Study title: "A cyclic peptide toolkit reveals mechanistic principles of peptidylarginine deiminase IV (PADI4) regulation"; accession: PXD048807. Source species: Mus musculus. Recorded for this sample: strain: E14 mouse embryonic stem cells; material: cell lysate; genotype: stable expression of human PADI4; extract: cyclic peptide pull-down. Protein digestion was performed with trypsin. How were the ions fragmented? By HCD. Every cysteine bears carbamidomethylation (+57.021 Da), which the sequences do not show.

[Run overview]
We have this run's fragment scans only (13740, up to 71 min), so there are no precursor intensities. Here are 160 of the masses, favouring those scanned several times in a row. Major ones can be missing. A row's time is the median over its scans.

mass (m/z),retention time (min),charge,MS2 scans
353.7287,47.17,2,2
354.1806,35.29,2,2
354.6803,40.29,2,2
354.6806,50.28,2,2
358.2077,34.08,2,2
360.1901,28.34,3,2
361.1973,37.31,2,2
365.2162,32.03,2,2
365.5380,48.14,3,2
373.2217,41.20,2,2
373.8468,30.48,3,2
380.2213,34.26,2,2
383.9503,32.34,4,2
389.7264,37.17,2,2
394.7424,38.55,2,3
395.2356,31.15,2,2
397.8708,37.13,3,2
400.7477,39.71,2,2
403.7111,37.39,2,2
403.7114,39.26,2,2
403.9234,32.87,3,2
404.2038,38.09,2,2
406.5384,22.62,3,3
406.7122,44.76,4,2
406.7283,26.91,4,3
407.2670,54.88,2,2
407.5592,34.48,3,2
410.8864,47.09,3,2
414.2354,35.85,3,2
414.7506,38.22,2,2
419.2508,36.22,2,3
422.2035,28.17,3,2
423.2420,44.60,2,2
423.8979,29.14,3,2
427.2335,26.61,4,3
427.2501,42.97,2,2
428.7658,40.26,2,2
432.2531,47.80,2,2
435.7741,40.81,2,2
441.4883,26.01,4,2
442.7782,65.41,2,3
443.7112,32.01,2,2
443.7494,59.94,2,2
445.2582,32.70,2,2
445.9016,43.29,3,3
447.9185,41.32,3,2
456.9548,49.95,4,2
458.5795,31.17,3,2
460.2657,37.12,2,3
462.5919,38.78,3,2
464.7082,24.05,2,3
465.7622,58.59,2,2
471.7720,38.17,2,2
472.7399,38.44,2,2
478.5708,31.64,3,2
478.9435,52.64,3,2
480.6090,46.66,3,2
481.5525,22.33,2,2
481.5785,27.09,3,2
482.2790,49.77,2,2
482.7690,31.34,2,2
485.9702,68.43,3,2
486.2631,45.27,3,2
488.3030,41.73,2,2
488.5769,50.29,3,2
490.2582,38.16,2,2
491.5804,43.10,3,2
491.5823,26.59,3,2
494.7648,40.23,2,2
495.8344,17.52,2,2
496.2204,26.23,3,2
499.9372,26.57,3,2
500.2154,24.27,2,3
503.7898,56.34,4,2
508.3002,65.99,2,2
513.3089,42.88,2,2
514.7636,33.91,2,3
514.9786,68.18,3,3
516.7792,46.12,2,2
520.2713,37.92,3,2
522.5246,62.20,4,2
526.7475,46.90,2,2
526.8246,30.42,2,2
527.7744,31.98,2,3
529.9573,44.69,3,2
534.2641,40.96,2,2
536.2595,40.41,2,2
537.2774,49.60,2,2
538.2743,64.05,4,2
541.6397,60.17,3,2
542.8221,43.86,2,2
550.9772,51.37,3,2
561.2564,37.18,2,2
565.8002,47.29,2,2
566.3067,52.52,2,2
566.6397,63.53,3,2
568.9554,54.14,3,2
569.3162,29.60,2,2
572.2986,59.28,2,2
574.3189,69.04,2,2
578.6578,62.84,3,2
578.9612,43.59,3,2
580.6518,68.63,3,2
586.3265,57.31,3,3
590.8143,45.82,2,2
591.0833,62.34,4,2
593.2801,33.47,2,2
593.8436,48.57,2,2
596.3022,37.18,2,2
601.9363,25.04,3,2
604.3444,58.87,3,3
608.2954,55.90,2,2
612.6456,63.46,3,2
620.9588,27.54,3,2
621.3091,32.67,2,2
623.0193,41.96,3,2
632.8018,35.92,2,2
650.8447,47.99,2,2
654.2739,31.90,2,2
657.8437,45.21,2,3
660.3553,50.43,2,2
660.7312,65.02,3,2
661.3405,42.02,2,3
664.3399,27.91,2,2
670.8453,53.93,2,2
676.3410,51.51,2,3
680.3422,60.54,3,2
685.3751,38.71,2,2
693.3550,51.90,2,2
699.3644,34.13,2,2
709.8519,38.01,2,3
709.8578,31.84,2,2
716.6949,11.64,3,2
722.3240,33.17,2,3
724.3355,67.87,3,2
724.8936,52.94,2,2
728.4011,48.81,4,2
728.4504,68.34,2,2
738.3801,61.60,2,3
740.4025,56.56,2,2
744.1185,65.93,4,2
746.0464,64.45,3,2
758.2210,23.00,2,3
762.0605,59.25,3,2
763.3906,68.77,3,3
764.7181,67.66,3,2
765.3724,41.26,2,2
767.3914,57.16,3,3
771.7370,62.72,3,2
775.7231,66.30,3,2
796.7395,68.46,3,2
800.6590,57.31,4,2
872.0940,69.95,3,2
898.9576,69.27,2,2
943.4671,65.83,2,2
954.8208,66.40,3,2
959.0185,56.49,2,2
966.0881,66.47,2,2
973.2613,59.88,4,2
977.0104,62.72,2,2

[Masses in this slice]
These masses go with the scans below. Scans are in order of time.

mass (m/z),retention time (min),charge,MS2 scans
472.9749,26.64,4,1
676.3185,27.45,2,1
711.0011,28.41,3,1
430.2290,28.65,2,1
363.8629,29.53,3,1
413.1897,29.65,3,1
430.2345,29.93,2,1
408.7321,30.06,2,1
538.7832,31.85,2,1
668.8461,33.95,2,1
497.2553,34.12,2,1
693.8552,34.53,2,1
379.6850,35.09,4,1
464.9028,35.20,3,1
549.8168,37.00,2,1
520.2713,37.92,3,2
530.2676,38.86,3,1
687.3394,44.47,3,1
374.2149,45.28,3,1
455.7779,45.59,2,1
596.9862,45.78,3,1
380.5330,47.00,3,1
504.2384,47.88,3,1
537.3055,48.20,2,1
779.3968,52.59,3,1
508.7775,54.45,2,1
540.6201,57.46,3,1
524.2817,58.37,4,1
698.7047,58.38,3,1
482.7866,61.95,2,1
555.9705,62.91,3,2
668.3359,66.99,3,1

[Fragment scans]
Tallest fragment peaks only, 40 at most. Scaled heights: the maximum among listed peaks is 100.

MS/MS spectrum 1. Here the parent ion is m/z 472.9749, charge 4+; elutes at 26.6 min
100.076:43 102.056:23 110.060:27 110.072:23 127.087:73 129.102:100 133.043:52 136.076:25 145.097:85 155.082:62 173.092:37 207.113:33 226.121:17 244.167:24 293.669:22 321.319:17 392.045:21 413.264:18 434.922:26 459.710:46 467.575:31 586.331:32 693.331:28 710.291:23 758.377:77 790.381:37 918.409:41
Peak identities:
  244.17 y2+ +PK
  586.33 y5+ +GER
  293.67 y5++
  758.38 y7+ +GD
  918.41 y8+ +C
  459.71 y8++
  173.09 b2+ +AT
  129.10 y1-H2O+
  155.08 b2-H2O+
  226.12 b3-H2O+
  145.10 a2+
  102.06 immonium E
  133.04 immonium C(cam)
ID: ATANKENELCGDGERPK (0.90)

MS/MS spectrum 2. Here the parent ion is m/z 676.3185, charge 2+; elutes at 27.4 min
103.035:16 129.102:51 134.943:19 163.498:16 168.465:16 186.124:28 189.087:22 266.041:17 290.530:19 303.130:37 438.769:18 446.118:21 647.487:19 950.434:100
Peak identities:
  950.43 y9+
  189.09 b2+ +TS
  303.13 b3+ +N
  129.10 y1-H2O+
ID: TSNVSGDSTDQIK (0.90)

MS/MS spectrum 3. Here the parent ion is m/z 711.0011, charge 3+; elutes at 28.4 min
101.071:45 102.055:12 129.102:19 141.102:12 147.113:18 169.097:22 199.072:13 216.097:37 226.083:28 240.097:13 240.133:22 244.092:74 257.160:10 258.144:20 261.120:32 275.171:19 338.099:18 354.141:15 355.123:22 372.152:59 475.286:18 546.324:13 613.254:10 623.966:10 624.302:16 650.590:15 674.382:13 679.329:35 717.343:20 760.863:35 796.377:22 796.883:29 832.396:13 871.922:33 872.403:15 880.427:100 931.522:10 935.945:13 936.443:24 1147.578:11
Peak identities:
  147.11 y1+ +K
  275.17 y2+ +Q
  475.29 y4+ +SL
  546.32 y5+ +A
  674.38 y6+ +Q
  931.52 y8+ +KE
  717.34 y13++
  760.86 y14++ +S
  796.38 y15++ +A
  880.43 y17++ +PA
  244.09 b2+ +NE
  372.15 b3+ +Q
  129.10 y1-H2O+
  257.16 y2-H2O+
  258.14 y2-NH3+
  871.92 y17-NH3++
  935.95 y18-NH3++
  226.08 b2-H2O+
  354.14 b3-H2O+
  355.12 b3-NH3+
  216.10 a2+
  141.10 PA-CO internal
  169.10 PA internal
  240.13 PAA internal
  101.07 immonium Q
  102.06 immonium E
  796.88 y15++ iso1
  936.44 y18-NH3++ iso1
ID: NEQPAASGNDSEKEQASLQK (0.99)

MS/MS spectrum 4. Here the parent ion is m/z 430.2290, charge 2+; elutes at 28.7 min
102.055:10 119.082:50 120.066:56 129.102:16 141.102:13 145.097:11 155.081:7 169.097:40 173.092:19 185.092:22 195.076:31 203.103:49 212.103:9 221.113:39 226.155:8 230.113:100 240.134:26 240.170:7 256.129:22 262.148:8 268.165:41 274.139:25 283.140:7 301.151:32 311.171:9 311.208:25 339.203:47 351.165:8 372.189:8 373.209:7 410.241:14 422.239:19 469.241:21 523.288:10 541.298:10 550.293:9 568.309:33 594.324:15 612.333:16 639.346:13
Peak identities:
  120.07 y1+ +T
  221.11 y2+ +T
  230.11 b2+ +TQ
  301.15 b3+ +A
  469.24 b5+ +PA
  568.31 b6+ +V
  639.35 b7+ +A
  102.06 y1-H2O+
  203.10 y2-H2O+
  274.14 y3-H2O+
  373.21 y4-H2O+
  541.30 y6-H2O+
  612.33 y7-H2O+
  212.10 b2-H2O+
  283.14 b3-H2O+
  550.29 b6-H2O+
  141.10 AP-CO internal
  145.10 AT-CO internal
  155.08 AT-H2O internal
  169.10 AP internal
  173.09 AT internal
  240.13 APA internal
  268.17 PAV internal
  339.20 APAV internal
ID: TQAPAVATT (0.99)

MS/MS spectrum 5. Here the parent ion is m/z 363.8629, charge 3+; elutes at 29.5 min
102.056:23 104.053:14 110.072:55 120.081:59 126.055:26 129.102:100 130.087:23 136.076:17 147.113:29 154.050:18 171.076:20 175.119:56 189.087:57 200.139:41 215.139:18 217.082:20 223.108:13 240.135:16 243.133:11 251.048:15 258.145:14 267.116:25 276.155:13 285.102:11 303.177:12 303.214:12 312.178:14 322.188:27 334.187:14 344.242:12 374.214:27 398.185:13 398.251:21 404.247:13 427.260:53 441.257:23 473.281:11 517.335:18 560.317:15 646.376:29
Peak identities:
  147.11 y1+ +K
  276.16 y2+ +E
  404.25 y3+ +K
  517.34 y4+ +L
  646.38 y5+ +E
  217.08 b2+ +SE
  129.10 y1-H2O+
  130.09 y1-NH3+
  258.15 y2-H2O+
  189.09 a2+
  102.06 immonium E
ID: SENLELKEK (0.99)
Further peaks fit a co-eluting peptide: RVAAMSVAQR (3+), giving y1+ 175.12, y2+ 303.18, y3+ 374.21, b4+ 398.25, y4+ 473.28, y5+ 560.32

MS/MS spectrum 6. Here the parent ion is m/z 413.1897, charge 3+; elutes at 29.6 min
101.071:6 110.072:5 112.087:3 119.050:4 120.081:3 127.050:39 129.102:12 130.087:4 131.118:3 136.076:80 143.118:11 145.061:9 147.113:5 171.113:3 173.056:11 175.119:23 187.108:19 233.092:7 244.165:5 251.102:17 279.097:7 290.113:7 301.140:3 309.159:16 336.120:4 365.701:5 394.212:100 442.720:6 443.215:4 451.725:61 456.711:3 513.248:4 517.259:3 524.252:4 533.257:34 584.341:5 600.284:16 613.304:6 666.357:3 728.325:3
Peak identities:
  175.12 y1+ +R
  309.16 y6++
  365.70 y7++ +I
  394.21 y8++ +G
  451.73 y9++ +D
  533.26 y10++ +Y
  173.06 b2+ +GD
  336.12 b3+ +Y
  600.28 y6-NH3+
  442.72 y9-H2O++
  443.22 y9-NH3++
  524.25 y10-H2O++
  145.06 a2+
  143.12 GI-CO internal
  171.11 GI internal
  251.10 DY-CO internal
  279.10 DY internal
  112.09 immonium R-NH3
  136.08 immonium Y
ID: GDYDGIGGRGDR (0.99)

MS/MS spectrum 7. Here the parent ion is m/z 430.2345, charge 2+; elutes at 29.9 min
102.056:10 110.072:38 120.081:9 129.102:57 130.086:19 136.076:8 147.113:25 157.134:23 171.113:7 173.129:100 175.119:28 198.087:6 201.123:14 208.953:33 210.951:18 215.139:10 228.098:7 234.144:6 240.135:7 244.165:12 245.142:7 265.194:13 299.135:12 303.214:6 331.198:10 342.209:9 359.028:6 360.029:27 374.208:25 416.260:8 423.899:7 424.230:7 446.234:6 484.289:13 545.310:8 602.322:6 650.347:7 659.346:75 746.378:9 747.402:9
Peak identities:
  175.12 y1+ +R
  416.26 y4+ +AAV
  545.31 y5+ +E
  602.32 y6+ +G
  659.35 y7+ +G
  201.12 b2+ +SL
  240.14 b3-H2O+
  173.13 a2+
  102.06 immonium E
ID: SLGGEAAVR (0.99)

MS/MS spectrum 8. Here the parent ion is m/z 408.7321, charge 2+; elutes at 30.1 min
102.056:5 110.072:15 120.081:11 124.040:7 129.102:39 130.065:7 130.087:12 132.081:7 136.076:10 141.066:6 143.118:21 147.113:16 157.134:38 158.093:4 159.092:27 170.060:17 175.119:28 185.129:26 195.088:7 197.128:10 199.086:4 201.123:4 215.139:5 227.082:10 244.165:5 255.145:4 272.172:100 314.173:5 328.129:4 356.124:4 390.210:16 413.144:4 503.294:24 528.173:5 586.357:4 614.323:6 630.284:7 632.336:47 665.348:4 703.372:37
Peak identities:
  175.12 y1+ +R
  390.21 y3+ +SQ
  503.29 y4+ +L
  632.34 y5+ +E
  703.37 y6+ +A
  185.13 b2+ +LA
  314.17 b3+ +E
  158.09 y1-NH3+
  614.32 y5-H2O+
  157.13 a2+
  102.06 immonium E
ID: LAELSQR (0.99)

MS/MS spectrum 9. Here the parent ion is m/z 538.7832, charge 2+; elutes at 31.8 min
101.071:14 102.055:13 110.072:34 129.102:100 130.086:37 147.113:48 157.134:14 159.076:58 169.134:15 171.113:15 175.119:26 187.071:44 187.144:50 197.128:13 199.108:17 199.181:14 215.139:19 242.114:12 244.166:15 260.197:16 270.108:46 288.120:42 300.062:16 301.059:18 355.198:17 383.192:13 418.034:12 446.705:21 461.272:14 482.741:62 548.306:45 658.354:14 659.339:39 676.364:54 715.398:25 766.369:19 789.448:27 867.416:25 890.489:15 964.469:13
Peak identities:
  147.11 y1+ +K
  260.20 y2+ +L
  461.27 y4+ +SN
  548.31 y5+ +S
  676.36 y6+ +Q
  789.45 y7+ +L
  890.49 y8+ +T
  187.07 b2+ +DA
  288.12 b3+ +T
  129.10 y1-H2O+
  130.09 y1-NH3+
  658.35 y6-H2O+
  659.34 y6-NH3+
  270.11 b3-H2O+
  383.19 b4-H2O+
  159.08 a2+
  187.14 TL-CO internal
  197.13 TL-H2O internal
  215.14 TL internal
  101.07 immonium Q
ID: DATLQSSNLK (0.99)

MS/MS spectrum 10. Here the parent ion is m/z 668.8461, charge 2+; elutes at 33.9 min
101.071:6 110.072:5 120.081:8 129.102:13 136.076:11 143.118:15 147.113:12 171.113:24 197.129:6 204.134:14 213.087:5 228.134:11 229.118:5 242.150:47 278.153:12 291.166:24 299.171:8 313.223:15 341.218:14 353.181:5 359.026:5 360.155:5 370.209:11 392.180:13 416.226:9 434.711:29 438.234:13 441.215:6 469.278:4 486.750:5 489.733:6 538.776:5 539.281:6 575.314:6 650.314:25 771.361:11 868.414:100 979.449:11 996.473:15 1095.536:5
Peak identities:
  416.23 y4+
  771.36 y7+ +PEE
  868.41 y8+ +P
  434.71 y8++
  996.47 y9+ +Q
  1095.54 y10+ +V
  171.11 b2+ +VA
  242.15 b3+ +A
  341.22 b4+ +V
  469.28 b5+ +Q
  979.45 y9-NH3+
  489.73 y9-H2O++
  143.12 a2+
  313.22 a4+
  228.13 VQ internal
  299.17 AVQ internal
  370.21 AAVQ internal
  101.07 immonium Q
ID: VAAVQPPEEGPSR (0.99)

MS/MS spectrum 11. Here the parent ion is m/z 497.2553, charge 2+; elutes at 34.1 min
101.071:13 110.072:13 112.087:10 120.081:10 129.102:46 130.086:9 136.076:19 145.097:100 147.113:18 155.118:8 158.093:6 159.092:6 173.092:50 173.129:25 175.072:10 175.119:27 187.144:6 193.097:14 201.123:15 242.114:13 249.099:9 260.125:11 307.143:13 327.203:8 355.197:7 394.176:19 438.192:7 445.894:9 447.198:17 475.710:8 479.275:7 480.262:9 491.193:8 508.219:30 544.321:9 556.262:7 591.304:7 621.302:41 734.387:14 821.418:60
Peak identities:
  147.11 y1+ +K
  307.14 y2+ +C
  394.18 y3+ +S
  508.22 y4+ +N
  621.30 y5+ +L
  734.39 y6+ +L
  821.42 y7+ +S
  173.09 b2+ +TA
  260.13 b3+ +S
  129.10 y1-H2O+
  130.09 y1-NH3+
  491.19 y4-NH3+
  242.11 b3-H2O+
  355.20 b4-H2O+
  145.10 a2+
  173.13 SL-CO internal
  201.12 SL internal
ID: TASLLNSCK (0.99)

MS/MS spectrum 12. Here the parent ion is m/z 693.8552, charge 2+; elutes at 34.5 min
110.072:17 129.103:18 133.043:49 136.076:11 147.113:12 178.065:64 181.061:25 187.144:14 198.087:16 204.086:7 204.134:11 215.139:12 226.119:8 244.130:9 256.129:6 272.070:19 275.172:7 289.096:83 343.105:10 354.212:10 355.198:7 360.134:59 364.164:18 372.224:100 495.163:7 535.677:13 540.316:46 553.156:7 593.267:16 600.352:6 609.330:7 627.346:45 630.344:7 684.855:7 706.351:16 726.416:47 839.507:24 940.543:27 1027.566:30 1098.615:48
Peak identities:
  147.11 y1+ +K
  275.17 y3+ +GA
  372.22 y4+ +P
  540.32 y6+ +PA
  627.35 y7+ +S
  726.42 y8+ +V
  839.51 y9+ +I
  940.54 y10+ +T
  1098.62 y12+ +AS
  289.10 b2+ +CQ
  360.13 b3+ +A
  129.10 y1-H2O+
  354.21 y4-H2O+
  355.20 y4-NH3+
  609.33 y7-H2O+
  272.07 b2-NH3+
  343.11 b3-NH3+
  133.04 a1+
  684.86 p-H2O++
  187.14 TI-CO internal
  215.14 TI internal
  226.12 APG internal
  256.13 SPA internal
ID: CQASTIVSPAPGAK (0.99)

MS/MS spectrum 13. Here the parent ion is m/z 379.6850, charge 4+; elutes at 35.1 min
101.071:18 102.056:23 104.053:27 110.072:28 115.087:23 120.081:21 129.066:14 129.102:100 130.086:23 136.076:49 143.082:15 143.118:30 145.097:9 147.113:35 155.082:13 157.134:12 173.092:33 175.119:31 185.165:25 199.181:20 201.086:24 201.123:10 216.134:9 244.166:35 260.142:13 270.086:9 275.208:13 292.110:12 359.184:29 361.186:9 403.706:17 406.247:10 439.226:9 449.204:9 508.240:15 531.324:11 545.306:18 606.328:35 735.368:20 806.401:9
Peak identities:
  147.11 y1+ +K
  275.21 y2+ +K
  406.25 y3+ +M
  606.33 y5+ +AE
  735.37 y6+ +E
  806.40 y7+ +A
  403.71 y7++
  439.23 y8++ +A
  216.13 b2+ +SK
  508.24 b4+ +YE
  129.10 y1-H2O+
  130.09 y1-NH3+
  359.18 y6-H2O++
  361.19 b3-H2O+
  102.06 immonium E
  104.05 immonium M
  136.08 immonium Y
ID: SKYEMAAEAEMKK (0.99)

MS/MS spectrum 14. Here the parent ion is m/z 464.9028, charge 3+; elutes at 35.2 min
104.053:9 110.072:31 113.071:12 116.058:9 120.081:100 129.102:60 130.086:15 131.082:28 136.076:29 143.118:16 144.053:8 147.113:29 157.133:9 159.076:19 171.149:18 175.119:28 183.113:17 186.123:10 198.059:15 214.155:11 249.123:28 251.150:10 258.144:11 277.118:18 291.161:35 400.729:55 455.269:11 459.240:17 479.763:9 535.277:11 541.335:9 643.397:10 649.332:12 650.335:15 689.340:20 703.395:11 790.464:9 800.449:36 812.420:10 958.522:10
Peak identities:
  147.11 y1+ +K
  703.40 y6+
  800.45 y7+ +P
  400.73 y7++
  958.52 y9+ +SA
  479.76 y9++
  159.08 b2+ +GT
  129.10 y1-H2O+
  130.09 y1-NH3+
  258.14 y2-H2O+
  535.28 y10-H2O++
  131.08 a2+
  249.12 TF internal
  277.12 FE internal
  120.08 immonium F
ID: GTFESAPGIKEEK (0.90)

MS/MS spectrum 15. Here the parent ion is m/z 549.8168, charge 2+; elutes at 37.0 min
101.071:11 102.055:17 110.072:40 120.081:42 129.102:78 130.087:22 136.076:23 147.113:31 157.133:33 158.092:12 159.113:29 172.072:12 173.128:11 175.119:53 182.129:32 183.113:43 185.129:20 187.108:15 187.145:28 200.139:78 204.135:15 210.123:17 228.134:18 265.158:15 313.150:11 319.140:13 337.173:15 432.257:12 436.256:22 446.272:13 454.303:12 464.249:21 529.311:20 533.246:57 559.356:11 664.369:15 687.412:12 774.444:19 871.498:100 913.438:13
Peak identities:
  175.12 y1+ +R
  446.27 y4+ +AVT
  559.36 y5+ +I
  687.41 y6+ +Q
  774.44 y7+ +S
  871.50 y8+ +P
  436.26 y8++
  228.13 b2+ +QV
  158.09 y1-NH3+
  210.12 b2-H2O+
  101.07 a1+
  200.14 a2+
  313.15 PSQ internal
ID: QVPSQIAVTR (0.99)

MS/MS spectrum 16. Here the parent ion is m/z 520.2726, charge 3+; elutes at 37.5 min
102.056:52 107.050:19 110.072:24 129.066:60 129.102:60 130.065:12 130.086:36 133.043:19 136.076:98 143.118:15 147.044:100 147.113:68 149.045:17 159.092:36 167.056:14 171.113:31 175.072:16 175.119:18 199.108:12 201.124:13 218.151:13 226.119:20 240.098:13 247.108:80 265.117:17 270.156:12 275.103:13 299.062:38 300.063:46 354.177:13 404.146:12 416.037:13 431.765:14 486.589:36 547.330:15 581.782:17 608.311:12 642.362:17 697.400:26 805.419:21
Peak identities:
  147.11 y1+ +K
  642.36 y5+
  805.42 y6+ +Y
  486.59 y11+++
  199.11 b2+ +TP
  129.10 y1-H2O+
  130.09 y1-NH3+
  608.31 y9-NH3++
  171.11 a2+
  354.18 PQQ internal
  102.06 immonium E
  110.07 immonium H
  136.08 immonium Y
  159.09 immonium W
ID: TPQQLWYTHEKK (0.90)

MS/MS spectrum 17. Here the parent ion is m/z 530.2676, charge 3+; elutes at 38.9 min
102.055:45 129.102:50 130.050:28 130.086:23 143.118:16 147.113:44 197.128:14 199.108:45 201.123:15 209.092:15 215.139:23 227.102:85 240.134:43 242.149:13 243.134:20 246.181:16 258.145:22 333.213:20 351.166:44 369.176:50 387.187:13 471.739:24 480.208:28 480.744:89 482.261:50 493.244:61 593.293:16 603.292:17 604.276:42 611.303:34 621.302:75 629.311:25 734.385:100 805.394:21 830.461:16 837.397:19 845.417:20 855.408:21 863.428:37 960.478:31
Peak identities:
  147.11 y1+ +K
  246.18 y2+ +V
  333.21 y3+ +S
  493.24 y4+ +C
  621.30 y5+ +Q
  734.39 y6+ +L
  863.43 y7+ +E
  960.48 y8+ +P
  480.74 y8++
  258.15 b2+ +EK
  387.19 b3+ +E
  629.31 b5+ +LE
  855.41 b7+ +PE
  129.10 y1-H2O+
  130.09 y1-NH3+
  603.29 y5-H2O+
  604.28 y5-NH3+
  845.42 y7-H2O+
  471.74 y8-H2O++
  593.29 y10-NH3++
  240.13 b2-H2O+
  369.18 b3-H2O+
  482.26 b4-H2O+
  611.30 b5-H2O+
  837.40 b7-H2O+
  102.06 a1+
  199.11 EP-CO internal
  209.09 EP-H2O internal
  215.14 EL-CO internal
  227.10 EP internal
  242.15 LQ internal
  243.13 EL internal
ID: EKELEPELQCSVK (0.99)

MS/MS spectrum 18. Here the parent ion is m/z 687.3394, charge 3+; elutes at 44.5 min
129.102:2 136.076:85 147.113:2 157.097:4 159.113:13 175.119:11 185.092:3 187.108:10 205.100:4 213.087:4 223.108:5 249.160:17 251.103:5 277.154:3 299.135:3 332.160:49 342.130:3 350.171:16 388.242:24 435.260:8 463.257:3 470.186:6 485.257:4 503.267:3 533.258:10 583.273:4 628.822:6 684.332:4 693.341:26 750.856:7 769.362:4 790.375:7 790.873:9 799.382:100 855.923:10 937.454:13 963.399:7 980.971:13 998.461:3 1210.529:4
Peak identities:
  175.12 y1+ +R
  388.24 y3+ +GR
  503.27 y4+ +N(+0.98)
  628.82 y11++
  693.34 y12++ +E
  750.86 y13++ +D
  799.38 y14++ +P
  855.92 y15++ +I
  937.45 y16++ +Y
  980.97 y17++ +S
  187.11 b2+ +VS
  350.17 b3+ +Y
  463.26 b4+ +I
  485.26 y4-H2O+
  769.36 y7-NH3+
  998.46 y9-NH3+
  684.33 y12-H2O++
  790.38 y14-H2O++
  790.87 y14-NH3++
  332.16 b3-H2O+
  159.11 a2+
  435.26 a4+
  185.09 PD-CO internal
  213.09 PD internal
  223.11 SY-CO internal
  249.16 YI-CO internal
  251.10 SY internal
  277.15 YI internal
  342.13 PDE internal
  470.19 PDEQ internal
  583.27 PDEQI internal
  136.08 immonium Y
ID: VSYIPDEQITQGPEN(+0.98)GRR (0.98)

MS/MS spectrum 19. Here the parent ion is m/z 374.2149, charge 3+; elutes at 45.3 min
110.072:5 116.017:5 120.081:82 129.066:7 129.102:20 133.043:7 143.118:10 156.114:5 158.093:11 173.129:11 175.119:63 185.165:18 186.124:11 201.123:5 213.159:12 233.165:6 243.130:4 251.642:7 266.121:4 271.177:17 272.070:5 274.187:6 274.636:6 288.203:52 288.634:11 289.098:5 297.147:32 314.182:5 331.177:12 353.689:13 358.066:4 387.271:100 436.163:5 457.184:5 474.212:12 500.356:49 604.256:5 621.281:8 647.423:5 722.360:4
Peak identities:
  175.12 y1+ +R
  288.20 y2+ +L
  387.27 y3+ +V
  500.36 y4+ +L
  647.42 y5+ +F
  186.12 b2+ +GK
  314.18 b3+ +Q
  474.21 b4+ +C
  621.28 b5+ +F
  158.09 y1-NH3+
  271.18 y2-NH3+
  457.18 b4-NH3+
  604.26 b5-NH3+
  185.17 LV-CO internal
  213.16 LV internal
  289.10 QC internal
  436.16 QCF internal
  120.08 immonium F
  133.04 immonium C(cam)
ID: GKQCFLVLR (0.98)

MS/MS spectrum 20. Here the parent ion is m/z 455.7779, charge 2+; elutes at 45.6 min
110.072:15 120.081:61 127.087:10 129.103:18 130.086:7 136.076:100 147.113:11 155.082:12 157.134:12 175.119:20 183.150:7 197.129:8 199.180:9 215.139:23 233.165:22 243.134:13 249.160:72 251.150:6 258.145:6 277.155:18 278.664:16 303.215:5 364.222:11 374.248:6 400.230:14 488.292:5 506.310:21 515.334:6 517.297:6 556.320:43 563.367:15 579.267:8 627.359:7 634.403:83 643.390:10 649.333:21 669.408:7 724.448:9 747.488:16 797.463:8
Peak identities:
  147.11 y1+ +K
  303.22 y2+ +R
  563.37 y4+ +FL
  634.40 y5+ +A
  747.49 y6+ +L
  374.25 y6++
  277.16 b2+ +YL
  129.10 y1-H2O+
  130.09 y1-NH3+
  249.16 a2+
  120.08 immonium F
  136.08 immonium Y
ID: YLAFLRK (0.90)

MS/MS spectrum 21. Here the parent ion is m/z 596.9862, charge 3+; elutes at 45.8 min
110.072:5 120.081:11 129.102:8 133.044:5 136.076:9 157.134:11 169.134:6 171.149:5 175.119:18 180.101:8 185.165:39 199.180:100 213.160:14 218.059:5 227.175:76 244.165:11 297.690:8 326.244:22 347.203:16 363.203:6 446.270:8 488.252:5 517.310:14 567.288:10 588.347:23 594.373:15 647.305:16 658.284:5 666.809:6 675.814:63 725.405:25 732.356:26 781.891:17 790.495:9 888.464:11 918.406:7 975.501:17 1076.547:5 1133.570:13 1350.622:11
Peak identities:
  175.12 y1+ +R
  347.20 y3+ +AT
  446.27 y4+ +V
  517.31 y5+ +A
  588.35 y6+ +A
  725.41 y7+ +H
  363.20 y7++
  888.46 y8+ +Y
  975.50 y9+ +S
  488.25 y9++
  1076.55 y10+ +T
  1133.57 y11+ +G
  567.29 y11++
  647.31 y12++ +C
  1350.62 y13+ +G
  675.81 y13++
  732.36 y14++ +I
  781.89 y15++ +V
  227.18 b2+ +LI
  326.24 b3+ +V
  666.81 y13-H2O++
  199.18 a2+
  185.17 IV-CO internal
  213.16 IV internal
  218.06 GC internal
  110.07 immonium H
  133.04 immonium C(cam)
  136.08 immonium Y
ID: LIVIGCGTSYHAAVATR (0.99)

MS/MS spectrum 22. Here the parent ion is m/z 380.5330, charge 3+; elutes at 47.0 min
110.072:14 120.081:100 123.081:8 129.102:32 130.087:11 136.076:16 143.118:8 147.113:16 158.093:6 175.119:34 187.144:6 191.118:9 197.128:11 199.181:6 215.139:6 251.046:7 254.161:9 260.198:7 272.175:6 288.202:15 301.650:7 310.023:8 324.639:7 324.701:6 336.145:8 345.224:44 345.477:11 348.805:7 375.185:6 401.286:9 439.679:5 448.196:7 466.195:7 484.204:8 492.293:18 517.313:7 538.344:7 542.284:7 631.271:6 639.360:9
Peak identities:
  175.12 y1+ +R
  288.20 y2+ +L
  345.22 y3+ +G
  492.29 y4+ +F
  639.36 y5+ +F
  158.09 y1-NH3+
  484.20 b4-NH3+
  631.27 b5-NH3+
  120.08 immonium F
ID: QDKEFFGLR (0.99)

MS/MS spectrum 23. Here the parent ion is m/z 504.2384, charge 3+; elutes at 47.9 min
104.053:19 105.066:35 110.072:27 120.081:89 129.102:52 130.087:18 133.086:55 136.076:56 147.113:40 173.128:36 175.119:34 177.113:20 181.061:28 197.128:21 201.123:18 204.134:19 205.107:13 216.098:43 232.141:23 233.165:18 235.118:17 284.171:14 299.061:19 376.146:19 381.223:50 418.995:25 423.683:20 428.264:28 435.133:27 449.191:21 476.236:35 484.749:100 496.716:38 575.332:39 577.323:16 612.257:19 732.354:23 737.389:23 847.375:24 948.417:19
Peak identities: nothing assigned
ID: no reliable match

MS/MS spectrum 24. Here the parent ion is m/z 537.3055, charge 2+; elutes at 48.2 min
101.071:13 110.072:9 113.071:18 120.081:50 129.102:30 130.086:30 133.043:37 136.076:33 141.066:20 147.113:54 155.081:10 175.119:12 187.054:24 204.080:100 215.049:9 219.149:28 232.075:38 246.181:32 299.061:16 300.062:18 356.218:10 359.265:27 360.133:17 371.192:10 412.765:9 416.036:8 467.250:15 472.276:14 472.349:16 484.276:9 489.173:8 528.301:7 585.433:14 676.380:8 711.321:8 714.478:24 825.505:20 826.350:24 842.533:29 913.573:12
Peak identities:
  147.11 y1+ +K
  246.18 y2+ +V
  359.27 y3+ +L
  472.35 y4+ +L
  585.43 y5+ +L
  714.48 y6+ +E
  842.53 y7+ +Q
  913.57 y8+ +A
  232.08 b2+ +CA
  360.13 b3+ +Q
  489.17 b4+ +E
  129.10 y1-H2O+
  130.09 y1-NH3+
  825.51 y7-NH3+
  412.77 y7-H2O++
  133.04 a1+
  204.08 a2+
  528.30 p-H2O++
  356.22 ELL internal
  371.19 QEL internal
  484.28 QELL internal
  101.07 immonium Q
ID: CAQELLLVK (0.99)

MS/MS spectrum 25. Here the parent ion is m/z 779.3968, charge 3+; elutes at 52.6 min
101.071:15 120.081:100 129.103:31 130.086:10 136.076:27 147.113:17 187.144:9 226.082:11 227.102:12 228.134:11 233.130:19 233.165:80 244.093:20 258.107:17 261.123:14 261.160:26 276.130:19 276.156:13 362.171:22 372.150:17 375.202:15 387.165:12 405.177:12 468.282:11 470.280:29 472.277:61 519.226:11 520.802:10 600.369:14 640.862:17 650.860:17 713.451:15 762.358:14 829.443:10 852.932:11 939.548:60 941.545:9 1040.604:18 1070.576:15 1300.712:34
Peak identities:
  147.11 y1+ +K
  276.16 y2+ +E
  472.28 y4+ +PV
  600.37 y5+ +K
  713.45 y6+ +L
  939.55 y8+ +PE
  470.28 y8++
  1040.60 y9+ +T
  520.80 y9++
  1300.71 y11+ +PY
  650.86 y11++
  852.93 y14++ +FQE
  261.16 b2+ +FL
  375.20 b3+ +N
  129.10 y1-H2O+
  130.09 y1-NH3+
  233.17 a2+
  226.08 NE-H2O internal
  227.10 EP internal
  228.13 LN internal
  233.13 PY-CO internal
  244.09 NE internal
  258.11 EQ internal
  261.12 PY internal
  362.17 PYT internal
  372.15 NEQ internal
  387.17 EQF-H2O internal
  405.18 EQF internal
  468.28 PELK internal
  101.07 immonium Q
  120.08 immonium F
  136.08 immonium Y
ID: FLNEQFQEPYTPELKPVEK (0.99)

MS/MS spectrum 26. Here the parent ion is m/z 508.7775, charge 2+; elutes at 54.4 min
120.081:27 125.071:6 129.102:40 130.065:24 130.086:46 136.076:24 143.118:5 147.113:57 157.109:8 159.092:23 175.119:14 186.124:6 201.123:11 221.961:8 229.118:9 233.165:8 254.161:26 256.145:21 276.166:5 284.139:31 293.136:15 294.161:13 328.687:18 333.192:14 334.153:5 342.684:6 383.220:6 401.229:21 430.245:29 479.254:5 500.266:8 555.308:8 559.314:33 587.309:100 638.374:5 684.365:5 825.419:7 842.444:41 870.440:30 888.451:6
Peak identities:
  147.11 y1+ +K
  333.19 y2+ +W
  430.25 y3+ +P
  254.16 b2+ +RP
  401.23 b3+ +F
  587.31 b4+ +W
  294.16 b4++
  684.37 b5+ +P
  342.68 b5++
  870.44 b6+ +W
  129.10 y1-H2O+
  130.09 y1-NH3+
  383.22 b3-H2O+
  559.31 a4+
  842.44 a6+
  500.27 p-NH3++
  256.15 WP-CO internal
  284.14 WP internal
  334.15 FW internal
  120.08 immonium F
  159.09 immonium W
ID: RPFWPWK (0.99)

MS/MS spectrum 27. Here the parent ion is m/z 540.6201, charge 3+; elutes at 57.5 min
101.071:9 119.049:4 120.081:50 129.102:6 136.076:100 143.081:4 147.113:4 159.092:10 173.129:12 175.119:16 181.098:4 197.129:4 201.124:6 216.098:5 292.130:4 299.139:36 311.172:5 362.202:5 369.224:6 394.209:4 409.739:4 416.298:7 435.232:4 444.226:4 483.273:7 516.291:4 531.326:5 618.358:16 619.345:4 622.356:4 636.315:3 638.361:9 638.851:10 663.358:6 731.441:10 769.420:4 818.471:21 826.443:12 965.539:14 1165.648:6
Peak identities:
  175.12 y1+ +R
  416.30 y3+ +LK
  531.33 y4+ +D
  618.36 y5+ +S
  731.44 y6+ +L
  818.47 y7+ +S
  409.74 y7++
  965.54 y8+ +F
  483.27 y8++
  1165.65 y10+ +SL
  638.36 y11-H2O++
  638.85 y11-NH3++
  299.14 a2+
  173.13 SL-CO internal
  201.12 SL internal
  216.10 QS internal
  292.13 YQ internal
  101.07 immonium Q
  120.08 immonium F
  136.08 immonium Y
ID: YYQSLFSLSDLKR (0.99)

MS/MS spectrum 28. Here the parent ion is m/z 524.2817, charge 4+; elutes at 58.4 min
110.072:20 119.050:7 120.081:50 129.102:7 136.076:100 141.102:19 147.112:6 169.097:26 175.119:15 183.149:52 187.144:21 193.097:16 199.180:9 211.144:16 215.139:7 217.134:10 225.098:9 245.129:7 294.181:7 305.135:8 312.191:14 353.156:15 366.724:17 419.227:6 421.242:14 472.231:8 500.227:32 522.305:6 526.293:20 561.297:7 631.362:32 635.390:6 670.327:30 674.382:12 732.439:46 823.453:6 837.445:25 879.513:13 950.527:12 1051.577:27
Peak identities:
  175.12 y1+ +R
  561.30 y4+ +EKE
  674.38 y5+ +L
  837.45 y6+ +Y
  419.23 y6++
  950.53 y7+ +L
  1051.58 y8+ +T
  526.29 y8++
  631.36 y10++ +PI
  421.24 y10+++
  225.10 b2+ +HS
  353.16 b3+ +Q
  500.23 b4+ +F
  670.33 b6+ +IG
  472.23 a4+
  183.15 PI-CO internal
  187.14 IT-CO internal
  211.14 PI internal
  215.14 IT internal
  294.18 PIT-H2O internal
  312.19 PIT internal
  110.07 immonium H
  120.08 immonium F
  136.08 immonium Y
ID: HSQFIGYPITLYLEKER (0.99)

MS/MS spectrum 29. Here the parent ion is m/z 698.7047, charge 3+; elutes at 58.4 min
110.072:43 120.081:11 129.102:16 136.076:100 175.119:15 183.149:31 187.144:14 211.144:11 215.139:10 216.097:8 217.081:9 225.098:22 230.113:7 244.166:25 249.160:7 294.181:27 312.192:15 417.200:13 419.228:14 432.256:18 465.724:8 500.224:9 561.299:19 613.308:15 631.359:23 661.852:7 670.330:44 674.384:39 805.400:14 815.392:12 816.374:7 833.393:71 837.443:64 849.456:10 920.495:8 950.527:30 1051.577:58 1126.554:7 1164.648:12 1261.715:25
Same neutral mass as scan 28, at another charge and at about the same time. Shared peaks include scan 28's y1+, y4+, y5+, y6+, y6++, y7+, y8+ and y10++.
Peak identities:
  175.12 y1+ +R
  432.26 y3+ +KE
  561.30 y4+ +E
  674.38 y5+ +L
  837.44 y6+ +Y
  419.23 y6++
  950.53 y7+ +L
  1051.58 y8+ +T
  1164.65 y9+ +I
  1261.72 y10+ +P
  631.36 y10++
  225.10 b2+ +HS
  500.22 b4+ +QF
  613.31 b5+ +I
  670.33 b6+ +G
  833.39 b7+ +Y
  417.20 b7++
  465.72 b8++ +P
  815.39 b7-H2O+
  816.37 b7-NH3+
  1126.55 b10-H2O+
  805.40 a7+
  183.15 PI-CO internal
  187.14 IT-CO internal
  211.14 PI internal
  215.14 IT internal
  216.10 SQ internal
  294.18 PIT-H2O internal
  312.19 PIT internal
  110.07 immonium H
  120.08 immonium F
  136.08 immonium Y
ID: HSQFIGYPITLYLEKER (0.99)

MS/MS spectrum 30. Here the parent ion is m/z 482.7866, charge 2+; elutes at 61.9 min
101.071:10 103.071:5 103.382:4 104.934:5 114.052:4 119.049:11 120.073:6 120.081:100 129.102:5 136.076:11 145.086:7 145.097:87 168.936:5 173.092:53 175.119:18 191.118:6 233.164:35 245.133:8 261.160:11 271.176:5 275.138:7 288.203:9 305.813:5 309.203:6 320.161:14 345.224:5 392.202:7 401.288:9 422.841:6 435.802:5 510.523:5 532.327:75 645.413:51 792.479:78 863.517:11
Peak identities:
  175.12 y1+ +R
  288.20 y2+ +L
  401.29 y3+ +L
  532.33 y4+ +M
  645.41 y5+ +I
  792.48 y6+ +F
  863.52 y7+ +A
  173.09 b2+ +TA
  320.16 b3+ +F
  271.18 y2-NH3+
  145.10 a2+
  233.16 FI-CO internal
  245.13 IM internal
  261.16 FI internal
  392.20 FIM internal
  120.08 immonium F
ID: TAFIMLLR (0.99)

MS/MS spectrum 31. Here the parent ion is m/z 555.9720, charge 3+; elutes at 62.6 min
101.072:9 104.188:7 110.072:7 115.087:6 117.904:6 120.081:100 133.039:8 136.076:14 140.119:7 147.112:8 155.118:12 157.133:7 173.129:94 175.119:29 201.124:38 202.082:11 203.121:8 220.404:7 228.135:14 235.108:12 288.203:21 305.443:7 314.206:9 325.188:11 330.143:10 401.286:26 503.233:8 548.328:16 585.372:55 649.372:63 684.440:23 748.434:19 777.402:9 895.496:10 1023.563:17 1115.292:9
Peak identities:
  175.12 y1+ +R
  288.20 y2+ +L
  401.29 y3+ +I
  548.33 y4+ +M(+15.99)
  649.37 y5+ +T
  325.19 y5++
  748.43 y6+ +V
  895.50 y7+ +F
  1023.56 y9+ +AG
  201.12 b2+ +SL
  314.21 b3+ +I
  585.37 y5-CH4SO+
  684.44 y6-CH4SO+
  173.13 a2+
  202.08 NS internal
  228.14 IN internal
  330.14 NSQ internal
  101.07 immonium Q
  120.08 immonium F
ID: SLINSQAGFVTM(+15.99)ILR (0.99)

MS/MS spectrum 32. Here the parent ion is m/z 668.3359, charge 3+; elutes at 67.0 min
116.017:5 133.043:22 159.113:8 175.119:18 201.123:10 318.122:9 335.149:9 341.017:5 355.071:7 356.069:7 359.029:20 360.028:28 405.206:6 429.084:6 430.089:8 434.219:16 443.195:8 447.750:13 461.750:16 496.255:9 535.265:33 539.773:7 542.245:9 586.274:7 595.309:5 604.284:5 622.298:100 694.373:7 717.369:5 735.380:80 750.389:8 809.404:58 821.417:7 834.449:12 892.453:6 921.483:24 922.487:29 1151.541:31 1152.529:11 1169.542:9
Peak identities:
  175.12 y1+ +R
  335.15 y2+ +C
  434.22 y3+ +V
  535.27 y4+ +T
  622.30 y5+ +S
  735.38 y6+ +L
  834.45 y7+ +V
  921.48 y8+ +S
  694.37 b7+
  809.40 b8+ +D
  922.49 b9+ +I
  1169.54 b11+ +CS
  318.12 y2-NH3+
  604.28 y5-H2O+
  717.37 y6-H2O+
  1151.54 b11-H2O+
  201.12 SI internal
  542.25 PSIED internal
  595.31 PAPSIE internal
  133.04 immonium C(cam)
ID: VPAPSIEDICSVLSTVCR (0.99)

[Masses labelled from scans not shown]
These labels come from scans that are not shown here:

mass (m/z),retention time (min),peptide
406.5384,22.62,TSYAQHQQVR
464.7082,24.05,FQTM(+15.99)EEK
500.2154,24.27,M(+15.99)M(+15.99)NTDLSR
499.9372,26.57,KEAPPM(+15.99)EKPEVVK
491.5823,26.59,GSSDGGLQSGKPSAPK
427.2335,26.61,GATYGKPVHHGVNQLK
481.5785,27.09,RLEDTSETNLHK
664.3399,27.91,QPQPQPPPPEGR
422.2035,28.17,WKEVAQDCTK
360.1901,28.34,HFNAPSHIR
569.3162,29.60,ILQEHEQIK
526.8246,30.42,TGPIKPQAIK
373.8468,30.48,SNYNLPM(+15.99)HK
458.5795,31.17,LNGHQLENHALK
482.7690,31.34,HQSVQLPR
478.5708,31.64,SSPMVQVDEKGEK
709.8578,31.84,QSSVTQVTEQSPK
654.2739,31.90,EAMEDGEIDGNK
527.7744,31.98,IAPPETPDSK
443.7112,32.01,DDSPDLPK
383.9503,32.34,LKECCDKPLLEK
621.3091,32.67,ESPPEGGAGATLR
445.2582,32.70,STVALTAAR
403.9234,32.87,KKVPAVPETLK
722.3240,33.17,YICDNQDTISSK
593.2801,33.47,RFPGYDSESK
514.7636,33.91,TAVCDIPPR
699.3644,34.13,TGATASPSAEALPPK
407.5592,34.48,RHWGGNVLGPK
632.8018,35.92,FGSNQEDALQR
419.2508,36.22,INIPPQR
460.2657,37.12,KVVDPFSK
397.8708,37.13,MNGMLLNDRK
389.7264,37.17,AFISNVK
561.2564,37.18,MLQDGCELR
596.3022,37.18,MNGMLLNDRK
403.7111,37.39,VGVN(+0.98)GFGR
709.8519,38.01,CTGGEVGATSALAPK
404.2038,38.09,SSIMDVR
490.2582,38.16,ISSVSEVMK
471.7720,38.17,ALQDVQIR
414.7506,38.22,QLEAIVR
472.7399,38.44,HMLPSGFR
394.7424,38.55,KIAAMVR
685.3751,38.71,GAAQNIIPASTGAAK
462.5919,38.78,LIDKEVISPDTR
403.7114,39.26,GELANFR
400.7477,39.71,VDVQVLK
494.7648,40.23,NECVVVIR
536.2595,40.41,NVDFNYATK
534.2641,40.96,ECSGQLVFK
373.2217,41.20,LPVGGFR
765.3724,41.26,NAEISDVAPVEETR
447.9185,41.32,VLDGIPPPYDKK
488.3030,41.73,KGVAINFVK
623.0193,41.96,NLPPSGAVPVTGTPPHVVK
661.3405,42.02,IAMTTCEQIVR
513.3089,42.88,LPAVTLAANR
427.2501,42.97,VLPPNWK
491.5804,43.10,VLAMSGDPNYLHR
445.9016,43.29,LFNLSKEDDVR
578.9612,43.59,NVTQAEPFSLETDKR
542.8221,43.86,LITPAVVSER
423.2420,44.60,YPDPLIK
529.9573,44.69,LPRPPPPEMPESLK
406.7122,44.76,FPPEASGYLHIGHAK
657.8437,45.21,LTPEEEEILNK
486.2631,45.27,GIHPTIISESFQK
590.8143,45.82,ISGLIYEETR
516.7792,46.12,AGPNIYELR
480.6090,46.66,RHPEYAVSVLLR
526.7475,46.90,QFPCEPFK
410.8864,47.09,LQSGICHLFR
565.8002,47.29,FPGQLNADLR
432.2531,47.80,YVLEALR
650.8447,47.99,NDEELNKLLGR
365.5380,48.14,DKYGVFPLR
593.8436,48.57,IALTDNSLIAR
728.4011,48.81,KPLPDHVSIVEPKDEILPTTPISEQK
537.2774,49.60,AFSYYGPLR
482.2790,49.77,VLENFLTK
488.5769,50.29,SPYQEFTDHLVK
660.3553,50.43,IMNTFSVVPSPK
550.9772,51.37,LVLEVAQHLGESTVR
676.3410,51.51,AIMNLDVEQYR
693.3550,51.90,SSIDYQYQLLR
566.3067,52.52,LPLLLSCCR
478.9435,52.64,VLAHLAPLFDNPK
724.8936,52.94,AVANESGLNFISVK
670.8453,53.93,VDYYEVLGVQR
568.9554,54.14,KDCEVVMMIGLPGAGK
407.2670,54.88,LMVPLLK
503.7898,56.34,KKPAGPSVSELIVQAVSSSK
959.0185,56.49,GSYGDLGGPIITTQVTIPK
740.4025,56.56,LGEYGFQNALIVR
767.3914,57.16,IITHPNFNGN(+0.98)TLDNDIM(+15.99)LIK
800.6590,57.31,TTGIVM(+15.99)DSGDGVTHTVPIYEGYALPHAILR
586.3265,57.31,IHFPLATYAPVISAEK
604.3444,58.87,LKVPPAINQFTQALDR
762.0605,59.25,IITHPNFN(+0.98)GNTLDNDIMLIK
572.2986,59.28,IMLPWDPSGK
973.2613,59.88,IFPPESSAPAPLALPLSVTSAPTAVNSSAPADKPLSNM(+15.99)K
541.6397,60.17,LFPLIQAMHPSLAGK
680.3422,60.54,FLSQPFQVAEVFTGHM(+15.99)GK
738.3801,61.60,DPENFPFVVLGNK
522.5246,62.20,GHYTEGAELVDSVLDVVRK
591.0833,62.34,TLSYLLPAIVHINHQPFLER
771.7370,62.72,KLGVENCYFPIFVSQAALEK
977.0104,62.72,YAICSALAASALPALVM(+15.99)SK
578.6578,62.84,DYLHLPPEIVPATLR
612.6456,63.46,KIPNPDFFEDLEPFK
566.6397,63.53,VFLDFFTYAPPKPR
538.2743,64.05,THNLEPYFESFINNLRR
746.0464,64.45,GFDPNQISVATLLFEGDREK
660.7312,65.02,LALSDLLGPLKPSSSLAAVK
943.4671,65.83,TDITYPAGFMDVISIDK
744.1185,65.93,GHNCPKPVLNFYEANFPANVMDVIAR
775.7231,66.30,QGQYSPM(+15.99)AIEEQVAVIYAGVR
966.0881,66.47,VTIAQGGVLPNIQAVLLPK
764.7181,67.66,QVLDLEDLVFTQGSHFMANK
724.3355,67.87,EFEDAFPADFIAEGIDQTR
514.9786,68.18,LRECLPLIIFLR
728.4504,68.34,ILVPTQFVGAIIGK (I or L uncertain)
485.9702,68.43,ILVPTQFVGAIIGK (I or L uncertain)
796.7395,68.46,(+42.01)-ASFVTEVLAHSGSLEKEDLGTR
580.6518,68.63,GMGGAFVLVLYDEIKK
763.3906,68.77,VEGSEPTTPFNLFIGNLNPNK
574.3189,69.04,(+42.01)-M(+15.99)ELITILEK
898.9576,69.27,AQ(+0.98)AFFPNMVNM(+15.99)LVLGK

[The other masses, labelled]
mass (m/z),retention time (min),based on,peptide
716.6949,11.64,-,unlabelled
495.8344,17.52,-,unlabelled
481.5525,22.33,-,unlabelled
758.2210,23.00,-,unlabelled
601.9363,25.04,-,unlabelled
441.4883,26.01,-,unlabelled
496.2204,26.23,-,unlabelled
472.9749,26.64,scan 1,ATANKENELCGDGERPK
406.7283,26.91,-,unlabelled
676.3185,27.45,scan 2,TSNVSGDSTDQIK
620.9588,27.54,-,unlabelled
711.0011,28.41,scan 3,NEQPAASGNDSEKEQASLQK
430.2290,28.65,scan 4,TQAPAVATT
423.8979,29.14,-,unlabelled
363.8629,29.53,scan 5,SENLELKEK
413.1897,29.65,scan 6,GDYDGIGGRGDR
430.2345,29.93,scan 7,SLGGEAAVR
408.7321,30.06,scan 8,LAELSQR
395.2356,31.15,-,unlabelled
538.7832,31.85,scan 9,DATLQSSNLK
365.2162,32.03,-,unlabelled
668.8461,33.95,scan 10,VAAVQPPEEGPSR
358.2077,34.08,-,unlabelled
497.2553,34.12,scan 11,TASLLNSCK
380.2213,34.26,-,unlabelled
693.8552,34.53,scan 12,CQASTIVSPAPGAK
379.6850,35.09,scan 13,SKYEMAAEAEMKK
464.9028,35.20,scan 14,GTFESAPGIKEEK
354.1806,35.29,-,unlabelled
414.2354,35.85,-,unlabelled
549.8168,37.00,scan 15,QVPSQIAVTR
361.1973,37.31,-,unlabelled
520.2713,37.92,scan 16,TPQQLWYTHEKK
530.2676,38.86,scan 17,EKELEPELQCSVK
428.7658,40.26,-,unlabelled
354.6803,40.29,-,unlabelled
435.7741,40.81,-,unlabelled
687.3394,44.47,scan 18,VSYIPDEQITQGPEN(+0.98)GRR
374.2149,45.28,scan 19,GKQCFLVLR
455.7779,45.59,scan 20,YLAFLRK
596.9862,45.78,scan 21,LIVIGCGTSYHAAVATR
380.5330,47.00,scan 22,QDKEFFGLR
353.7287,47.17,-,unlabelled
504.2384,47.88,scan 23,unlabelled
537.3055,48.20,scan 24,CAQELLLVK
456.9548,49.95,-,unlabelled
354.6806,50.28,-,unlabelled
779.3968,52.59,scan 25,FLNEQFQEPYTPELKPVEK
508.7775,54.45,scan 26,RPFWPWK
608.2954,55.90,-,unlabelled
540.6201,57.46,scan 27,YYQSLFSLSDLKR
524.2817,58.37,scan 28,HSQFIGYPITLYLEKER
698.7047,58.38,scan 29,HSQFIGYPITLYLEKER
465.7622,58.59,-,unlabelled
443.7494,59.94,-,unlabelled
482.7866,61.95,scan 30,TAFIMLLR
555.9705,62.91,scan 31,SLINSQAGFVTM(+15.99)ILR
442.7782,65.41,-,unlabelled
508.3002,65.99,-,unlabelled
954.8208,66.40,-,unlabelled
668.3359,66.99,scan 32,VPAPSIEDICSVLSTVCR
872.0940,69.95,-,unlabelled